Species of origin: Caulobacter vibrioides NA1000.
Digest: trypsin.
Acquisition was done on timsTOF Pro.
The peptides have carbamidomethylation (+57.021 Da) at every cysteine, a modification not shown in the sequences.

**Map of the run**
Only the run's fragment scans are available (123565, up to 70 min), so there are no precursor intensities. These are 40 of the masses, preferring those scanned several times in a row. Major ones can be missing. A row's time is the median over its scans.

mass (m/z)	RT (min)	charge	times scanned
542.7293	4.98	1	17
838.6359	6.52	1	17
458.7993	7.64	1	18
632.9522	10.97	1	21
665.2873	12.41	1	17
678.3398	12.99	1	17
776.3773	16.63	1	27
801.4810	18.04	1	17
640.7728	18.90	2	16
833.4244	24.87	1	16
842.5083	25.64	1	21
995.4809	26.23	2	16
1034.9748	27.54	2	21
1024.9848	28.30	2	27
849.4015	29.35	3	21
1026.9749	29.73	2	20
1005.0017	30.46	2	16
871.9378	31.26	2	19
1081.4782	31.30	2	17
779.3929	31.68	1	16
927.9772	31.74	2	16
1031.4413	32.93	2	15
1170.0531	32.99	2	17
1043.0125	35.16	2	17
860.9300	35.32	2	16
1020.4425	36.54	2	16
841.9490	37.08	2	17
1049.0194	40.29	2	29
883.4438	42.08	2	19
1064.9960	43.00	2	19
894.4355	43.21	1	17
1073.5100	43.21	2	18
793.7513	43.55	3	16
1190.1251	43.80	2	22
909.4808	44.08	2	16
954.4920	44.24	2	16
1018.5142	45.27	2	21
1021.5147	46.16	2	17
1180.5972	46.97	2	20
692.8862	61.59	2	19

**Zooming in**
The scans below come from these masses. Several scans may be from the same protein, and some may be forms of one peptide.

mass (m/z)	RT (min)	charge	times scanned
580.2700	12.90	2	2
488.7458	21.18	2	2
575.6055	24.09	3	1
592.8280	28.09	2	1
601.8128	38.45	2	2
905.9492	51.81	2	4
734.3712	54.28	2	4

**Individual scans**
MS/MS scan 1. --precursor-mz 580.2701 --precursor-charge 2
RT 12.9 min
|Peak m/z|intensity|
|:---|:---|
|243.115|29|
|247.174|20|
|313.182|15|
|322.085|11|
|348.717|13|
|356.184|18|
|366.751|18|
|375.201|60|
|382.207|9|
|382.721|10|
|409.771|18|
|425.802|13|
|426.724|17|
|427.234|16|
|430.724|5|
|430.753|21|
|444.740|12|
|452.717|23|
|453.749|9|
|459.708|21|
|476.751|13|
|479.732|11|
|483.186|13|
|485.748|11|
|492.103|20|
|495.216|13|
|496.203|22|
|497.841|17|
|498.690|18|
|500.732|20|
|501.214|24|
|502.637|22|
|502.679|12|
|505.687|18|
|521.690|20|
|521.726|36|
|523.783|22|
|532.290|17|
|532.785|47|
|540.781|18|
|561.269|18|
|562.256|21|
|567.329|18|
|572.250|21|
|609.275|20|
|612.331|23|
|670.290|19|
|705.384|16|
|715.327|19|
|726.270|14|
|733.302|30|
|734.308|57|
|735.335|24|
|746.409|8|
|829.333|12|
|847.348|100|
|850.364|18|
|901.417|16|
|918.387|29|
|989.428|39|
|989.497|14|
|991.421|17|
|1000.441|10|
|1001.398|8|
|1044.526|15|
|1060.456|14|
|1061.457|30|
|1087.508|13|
Sequence: VAAANGDADEAR (99%)
Source protein: HemY domain membrane protein (CCNA_00073, A0A0H3C3P8)
Assigned peaks: 313.182 (b4), 375.201 (y3), 427.234 (b5), 459.708 (y9²⁺), 495.216 (y10²⁺), 521.726 (y11-H2O²⁺), 561.269 (y5), 733.302 (y7), 829.333 (y8-H2O), 847.348 (y8), 918.387 (y9), 989.428 (y10), 1060.456 (y11)

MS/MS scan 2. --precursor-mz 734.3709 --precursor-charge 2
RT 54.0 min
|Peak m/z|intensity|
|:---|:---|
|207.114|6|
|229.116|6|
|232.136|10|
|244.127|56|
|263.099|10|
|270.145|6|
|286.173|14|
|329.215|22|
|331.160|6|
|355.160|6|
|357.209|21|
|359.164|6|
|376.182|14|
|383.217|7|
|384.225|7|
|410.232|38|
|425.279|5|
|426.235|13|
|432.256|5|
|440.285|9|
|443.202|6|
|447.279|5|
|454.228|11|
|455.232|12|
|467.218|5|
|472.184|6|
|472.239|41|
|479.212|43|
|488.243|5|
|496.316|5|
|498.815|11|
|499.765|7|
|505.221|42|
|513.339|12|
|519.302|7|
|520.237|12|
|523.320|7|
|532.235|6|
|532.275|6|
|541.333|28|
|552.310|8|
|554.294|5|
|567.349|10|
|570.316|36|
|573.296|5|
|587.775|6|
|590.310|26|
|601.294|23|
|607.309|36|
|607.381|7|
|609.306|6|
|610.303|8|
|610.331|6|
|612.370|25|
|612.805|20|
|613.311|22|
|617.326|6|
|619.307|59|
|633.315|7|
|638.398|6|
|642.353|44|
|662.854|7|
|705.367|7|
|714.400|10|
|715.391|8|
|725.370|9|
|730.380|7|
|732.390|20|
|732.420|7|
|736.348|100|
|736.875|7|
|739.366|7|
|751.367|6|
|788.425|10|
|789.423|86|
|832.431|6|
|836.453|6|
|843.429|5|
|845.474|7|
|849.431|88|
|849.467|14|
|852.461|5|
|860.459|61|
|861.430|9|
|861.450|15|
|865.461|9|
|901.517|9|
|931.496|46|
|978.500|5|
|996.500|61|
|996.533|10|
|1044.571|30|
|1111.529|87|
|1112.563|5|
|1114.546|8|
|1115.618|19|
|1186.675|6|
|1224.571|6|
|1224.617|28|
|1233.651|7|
Sequence: SGVIDFLEKPFSE (99%)
Source protein: Two-component response regulator FixJ (fixJ, A0A0H3C6K9)
Assigned peaks: 229.116 (internal ID), 244.127 (b3), 329.215 (a4), 357.209 (b4), 376.182 (internal IDF), 454.228 (b5-H2O), 472.239 (b5), 479.212 (y4), 601.294 (b6-H2O), 607.309 (y5), 612.805 (y10²⁺), 613.311 (y10²⁺ iso1), 617.326 (b11²⁺), 619.307 (b6), 725.370 (prec-H2O²⁺), 732.390 (b7), 736.348 (y6), 843.429 (b8-H2O), 849.431 (y7), 861.430 (b8), 978.500 (y8-H2O), 996.500 (y8), 1111.529 (y9), 1224.617 (y10), 1233.651 (b11)

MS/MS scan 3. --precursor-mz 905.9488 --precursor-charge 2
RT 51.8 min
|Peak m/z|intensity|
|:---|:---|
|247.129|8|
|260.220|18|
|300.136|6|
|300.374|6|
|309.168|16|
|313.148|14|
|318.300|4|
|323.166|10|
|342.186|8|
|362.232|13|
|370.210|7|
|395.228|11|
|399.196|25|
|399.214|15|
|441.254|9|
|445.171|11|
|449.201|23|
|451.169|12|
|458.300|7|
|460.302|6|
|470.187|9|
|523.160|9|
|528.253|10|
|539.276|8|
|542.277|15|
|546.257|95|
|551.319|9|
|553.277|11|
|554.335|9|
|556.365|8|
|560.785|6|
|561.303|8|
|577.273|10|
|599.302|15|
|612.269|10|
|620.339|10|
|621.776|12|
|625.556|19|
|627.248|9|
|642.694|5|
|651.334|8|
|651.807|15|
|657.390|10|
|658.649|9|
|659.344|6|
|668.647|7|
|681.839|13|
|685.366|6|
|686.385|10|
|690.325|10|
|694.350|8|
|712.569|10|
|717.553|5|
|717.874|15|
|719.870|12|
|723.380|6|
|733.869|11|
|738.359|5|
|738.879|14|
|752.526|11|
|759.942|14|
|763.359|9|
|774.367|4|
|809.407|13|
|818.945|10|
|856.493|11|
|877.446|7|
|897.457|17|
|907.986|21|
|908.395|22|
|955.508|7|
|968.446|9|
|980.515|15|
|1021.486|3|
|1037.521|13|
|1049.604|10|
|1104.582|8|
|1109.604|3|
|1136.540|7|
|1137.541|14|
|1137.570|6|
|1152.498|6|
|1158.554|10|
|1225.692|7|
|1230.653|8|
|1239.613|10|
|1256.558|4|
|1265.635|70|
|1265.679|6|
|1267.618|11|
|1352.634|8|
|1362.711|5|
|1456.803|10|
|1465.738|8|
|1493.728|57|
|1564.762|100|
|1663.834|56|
Sequence: MPIVMITGHGDIPMAVE (99%)
Source protein: Two-component response regulator FixJ (fixJ, A0A0H3C6K9)
Assigned peaks: 247.129 (y2), 300.136 (internal PMA), 342.186 (b3), 441.254 (b4), 449.201 (y4), 528.253 (y5-H2O), 546.257 (y5), 554.335 (internal PIVMI), 659.344 (y6), 681.839 (b13²⁺), 685.366 (b6), 738.359 (b14-H2O²⁺), 774.367 (y7), 968.446 (y9), 980.515 (b9), 1037.521 (b10), 1239.613 (y12), 1265.635 (b12), 1352.634 (y13-H2O), 1362.711 (b13), 1465.738 (a14), 1493.728 (b14), 1564.762 (b15), 1663.834 (b16)

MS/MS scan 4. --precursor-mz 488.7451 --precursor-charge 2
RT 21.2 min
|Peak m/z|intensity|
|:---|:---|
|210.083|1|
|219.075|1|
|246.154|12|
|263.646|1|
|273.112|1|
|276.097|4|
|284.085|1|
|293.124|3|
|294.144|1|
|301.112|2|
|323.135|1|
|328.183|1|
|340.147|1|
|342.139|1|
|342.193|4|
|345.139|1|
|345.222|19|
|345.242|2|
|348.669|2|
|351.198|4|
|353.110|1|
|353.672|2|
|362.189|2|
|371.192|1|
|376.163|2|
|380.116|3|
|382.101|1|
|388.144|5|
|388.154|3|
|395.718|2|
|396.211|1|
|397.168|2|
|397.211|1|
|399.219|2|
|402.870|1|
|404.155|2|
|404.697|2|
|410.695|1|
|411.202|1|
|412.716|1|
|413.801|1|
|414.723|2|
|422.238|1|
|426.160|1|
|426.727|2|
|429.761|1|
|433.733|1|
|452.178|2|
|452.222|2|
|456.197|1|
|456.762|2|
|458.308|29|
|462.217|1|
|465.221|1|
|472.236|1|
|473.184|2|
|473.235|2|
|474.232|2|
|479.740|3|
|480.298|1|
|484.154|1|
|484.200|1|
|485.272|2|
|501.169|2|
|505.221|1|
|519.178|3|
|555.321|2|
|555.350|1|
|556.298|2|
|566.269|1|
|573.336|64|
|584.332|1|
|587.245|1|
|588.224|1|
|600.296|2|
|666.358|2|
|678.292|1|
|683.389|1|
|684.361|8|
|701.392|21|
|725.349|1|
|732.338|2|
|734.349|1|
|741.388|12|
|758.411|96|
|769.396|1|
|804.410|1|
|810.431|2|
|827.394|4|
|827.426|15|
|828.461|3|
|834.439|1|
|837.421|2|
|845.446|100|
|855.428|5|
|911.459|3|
Sequence: MSGQDLVAR (99%)
Source protein: Two-component response regulator FixJ (fixJ, A0A0H3C6K9)
Assigned peaks: 219.075 (b2), 246.154 (y2), 276.097 (b3), 301.112 (internal GQD), 328.183 (internal DLV), 342.193 (y6-H2O²⁺), 345.222 (y3), 351.198 (y6²⁺), 371.192 (y7-NH3²⁺), 376.163 (a4), 388.144 (internal SGQD), 399.219 (internal DLVA), 404.155 (b4), 458.308 (y4), 479.740 (prec-H2O²⁺), 501.169 (b5-H2O), 519.178 (b5), 555.321 (y5-H2O), 556.298 (y5-NH3), 573.336 (y5), 683.389 (y6-H2O), 684.361 (y6-NH3), 701.392 (y6), 741.388 (y7-NH3), 758.411 (y7), 827.426 (y8-H2O), 845.446 (y8)

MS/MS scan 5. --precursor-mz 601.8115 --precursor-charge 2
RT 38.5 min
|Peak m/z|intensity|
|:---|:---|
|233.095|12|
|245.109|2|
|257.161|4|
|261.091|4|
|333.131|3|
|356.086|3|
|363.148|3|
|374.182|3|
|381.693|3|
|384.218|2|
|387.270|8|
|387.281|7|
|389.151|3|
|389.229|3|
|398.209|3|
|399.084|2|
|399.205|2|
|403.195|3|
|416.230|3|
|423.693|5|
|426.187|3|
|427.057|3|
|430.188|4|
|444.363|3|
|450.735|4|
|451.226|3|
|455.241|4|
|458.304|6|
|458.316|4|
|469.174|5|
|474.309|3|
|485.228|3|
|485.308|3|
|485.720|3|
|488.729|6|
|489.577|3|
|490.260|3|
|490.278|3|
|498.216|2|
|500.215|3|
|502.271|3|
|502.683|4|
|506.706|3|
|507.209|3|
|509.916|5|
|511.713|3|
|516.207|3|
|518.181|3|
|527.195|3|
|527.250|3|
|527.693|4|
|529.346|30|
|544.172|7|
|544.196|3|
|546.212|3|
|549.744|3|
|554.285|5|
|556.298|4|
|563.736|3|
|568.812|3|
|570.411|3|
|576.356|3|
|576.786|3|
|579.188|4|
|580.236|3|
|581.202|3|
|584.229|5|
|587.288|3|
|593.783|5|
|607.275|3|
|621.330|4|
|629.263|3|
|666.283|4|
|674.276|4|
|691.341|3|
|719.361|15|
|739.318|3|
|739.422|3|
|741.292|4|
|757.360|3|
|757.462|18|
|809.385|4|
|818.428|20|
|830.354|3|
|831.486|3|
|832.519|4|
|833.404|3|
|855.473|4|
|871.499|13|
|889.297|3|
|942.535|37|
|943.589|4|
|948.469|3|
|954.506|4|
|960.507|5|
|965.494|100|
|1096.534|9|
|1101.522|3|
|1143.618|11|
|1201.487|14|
Sequence: MQ(deam)ADNLAALVR (95%)
Source protein: Two-component response regulator FixJ (fixJ, A0A0H3C6K9)
Assigned peaks: 233.095 (a2), 257.161 (y2-NH3), 261.091 (b2), 387.270 (y3), 458.304 (y4), 529.346 (y5), 544.172 (b5-NH3), 674.276 (b6), 871.499 (y8), 942.535 (y9)

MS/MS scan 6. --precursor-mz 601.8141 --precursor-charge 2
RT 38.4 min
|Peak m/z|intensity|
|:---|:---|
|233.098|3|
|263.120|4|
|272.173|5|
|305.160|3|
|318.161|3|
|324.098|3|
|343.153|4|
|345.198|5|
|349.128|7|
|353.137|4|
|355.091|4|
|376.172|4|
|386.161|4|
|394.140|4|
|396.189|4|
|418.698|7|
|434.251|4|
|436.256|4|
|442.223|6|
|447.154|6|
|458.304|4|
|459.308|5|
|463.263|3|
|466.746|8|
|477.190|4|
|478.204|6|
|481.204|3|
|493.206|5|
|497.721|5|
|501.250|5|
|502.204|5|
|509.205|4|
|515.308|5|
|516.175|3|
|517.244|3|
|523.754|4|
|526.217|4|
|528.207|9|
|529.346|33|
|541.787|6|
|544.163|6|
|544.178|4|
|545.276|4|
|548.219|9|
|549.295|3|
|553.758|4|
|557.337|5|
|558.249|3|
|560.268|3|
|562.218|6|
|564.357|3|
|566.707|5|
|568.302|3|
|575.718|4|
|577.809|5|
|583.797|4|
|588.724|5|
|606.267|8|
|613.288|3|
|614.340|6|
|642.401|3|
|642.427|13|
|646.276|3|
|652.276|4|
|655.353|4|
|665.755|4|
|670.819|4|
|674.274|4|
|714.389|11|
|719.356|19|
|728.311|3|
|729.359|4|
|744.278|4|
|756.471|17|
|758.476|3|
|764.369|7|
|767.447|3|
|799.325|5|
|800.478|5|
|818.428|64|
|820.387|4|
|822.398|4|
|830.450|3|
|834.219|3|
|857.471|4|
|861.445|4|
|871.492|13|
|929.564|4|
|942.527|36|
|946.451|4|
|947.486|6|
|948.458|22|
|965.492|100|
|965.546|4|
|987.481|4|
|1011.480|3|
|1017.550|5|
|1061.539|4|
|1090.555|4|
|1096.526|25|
The same precursor as scan 5 and at about the same time. Recurring here: that scan's b6, y4, y5, y8 and y9.
Sequence: MQ(deam)ADNLAALVR (98%)
Source protein: Two-component response regulator FixJ (fixJ, A0A0H3C6K9)
Assigned peaks: 233.098 (a2), 436.256 (y8²⁺), 447.154 (b4), 458.304 (y4), 463.263 (y9-NH3²⁺), 529.346 (y5), 544.178 (b5-NH3), 642.427 (y6), 674.274 (b6), 756.471 (y7), 799.325 (b8-NH3), 871.492 (y8), 942.527 (y9), 1011.480 (b10-NH3)

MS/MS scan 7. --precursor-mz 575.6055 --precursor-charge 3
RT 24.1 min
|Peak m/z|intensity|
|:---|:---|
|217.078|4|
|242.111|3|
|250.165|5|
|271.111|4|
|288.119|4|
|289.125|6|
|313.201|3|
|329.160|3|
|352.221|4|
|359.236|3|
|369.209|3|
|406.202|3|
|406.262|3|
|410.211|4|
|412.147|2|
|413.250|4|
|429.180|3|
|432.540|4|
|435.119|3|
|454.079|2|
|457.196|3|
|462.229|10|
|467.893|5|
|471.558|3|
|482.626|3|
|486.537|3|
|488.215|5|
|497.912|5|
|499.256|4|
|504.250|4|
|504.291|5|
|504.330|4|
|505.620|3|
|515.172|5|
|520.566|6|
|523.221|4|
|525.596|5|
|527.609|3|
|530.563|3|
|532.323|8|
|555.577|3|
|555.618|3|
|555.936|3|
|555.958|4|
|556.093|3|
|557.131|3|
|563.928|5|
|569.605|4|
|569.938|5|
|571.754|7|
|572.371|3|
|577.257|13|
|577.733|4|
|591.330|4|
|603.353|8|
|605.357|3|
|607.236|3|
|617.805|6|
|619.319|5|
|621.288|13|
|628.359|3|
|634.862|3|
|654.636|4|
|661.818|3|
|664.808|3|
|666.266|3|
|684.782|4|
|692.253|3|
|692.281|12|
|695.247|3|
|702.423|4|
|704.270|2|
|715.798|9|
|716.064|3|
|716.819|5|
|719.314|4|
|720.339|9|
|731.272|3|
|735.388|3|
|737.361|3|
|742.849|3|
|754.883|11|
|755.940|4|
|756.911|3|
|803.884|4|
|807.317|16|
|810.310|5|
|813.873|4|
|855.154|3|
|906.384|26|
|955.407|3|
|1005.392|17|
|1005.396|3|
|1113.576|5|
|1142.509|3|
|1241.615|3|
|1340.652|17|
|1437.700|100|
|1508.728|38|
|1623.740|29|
Sequence: TDAPVVHVVDDDESAR (99%)
Source protein: Two-component response regulator FixJ (fixJ, A0A0H3C6K9)
Assigned peaks: 217.078 (b2), 288.119 (b3), 462.229 (y4), 532.323 (internal PVVHV), 569.605 (prec-H2O³⁺), 569.938 (prec-NH3³⁺), 571.754 (y10²⁺), 577.257 (y5), 621.288 (y11²⁺), 661.818 (y12-H2O²⁺), 692.281 (y6), 754.883 (y14²⁺), 803.884 (y15-NH3²⁺), 807.317 (y7), 906.384 (y8), 1142.509 (y10), 1340.652 (y12), 1437.700 (y13), 1508.728 (y14), 1623.740 (y15)

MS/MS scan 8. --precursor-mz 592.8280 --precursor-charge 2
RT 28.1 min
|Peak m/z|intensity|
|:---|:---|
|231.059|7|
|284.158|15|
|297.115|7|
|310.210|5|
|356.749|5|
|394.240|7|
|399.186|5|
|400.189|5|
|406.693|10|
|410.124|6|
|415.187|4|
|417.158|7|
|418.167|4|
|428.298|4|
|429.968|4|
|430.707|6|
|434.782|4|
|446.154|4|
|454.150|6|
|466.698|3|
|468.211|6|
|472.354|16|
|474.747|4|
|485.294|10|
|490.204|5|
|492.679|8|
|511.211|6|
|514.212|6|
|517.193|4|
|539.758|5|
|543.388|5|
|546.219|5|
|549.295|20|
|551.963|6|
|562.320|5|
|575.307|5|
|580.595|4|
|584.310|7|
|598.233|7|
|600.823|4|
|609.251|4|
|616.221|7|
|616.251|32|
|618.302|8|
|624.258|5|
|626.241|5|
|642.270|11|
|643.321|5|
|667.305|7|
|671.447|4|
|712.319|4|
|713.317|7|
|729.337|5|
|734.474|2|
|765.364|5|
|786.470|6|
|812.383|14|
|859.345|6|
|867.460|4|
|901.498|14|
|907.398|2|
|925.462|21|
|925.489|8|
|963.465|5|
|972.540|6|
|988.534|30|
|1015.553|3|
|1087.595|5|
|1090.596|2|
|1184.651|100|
Sequence: PVSDDQAVILK (99%)
Source protein: Two-component response regulator FixJ (fixJ, A0A0H3C6K9)
Assigned peaks: 284.158 (b3), 399.186 (b4), 446.154 (internal SDDQ), 472.354 (y4), 514.212 (b5), 543.388 (y5), 584.310 (prec-NH3²⁺), 624.258 (b6-H2O), 642.270 (b6), 671.447 (y6), 713.317 (b7), 786.470 (y7), 812.383 (b8), 901.498 (y8), 925.462 (b9), 988.534 (y9), 1087.595 (y10), 1184.651 (prec)

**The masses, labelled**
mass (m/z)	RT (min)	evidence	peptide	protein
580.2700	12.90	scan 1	VAAANGDADEAR	HemY domain membrane protein (A0A0H3C3P8)
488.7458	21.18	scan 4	MSGQDLVAR	fixJ
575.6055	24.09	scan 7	TDAPVVHVVDDDESAR	fixJ
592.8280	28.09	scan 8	PVSDDQAVILK	fixJ
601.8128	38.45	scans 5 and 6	MQ(deam)ADNLAALVR	fixJ
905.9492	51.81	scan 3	MPIVMITGHGDIPMAVE	fixJ
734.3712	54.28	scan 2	SGVIDFLEKPFSE	fixJ

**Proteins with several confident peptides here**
- Scans 2, 3, 4, 5, 6, 7 and 8: 6 peptides of Two-component response regulator FixJ (fixJ, A0A0H3C6K9). These scans cover residues 2-17, 61-69, 77-93, 97-109, 127-137 and 184-194 of its 202 residues.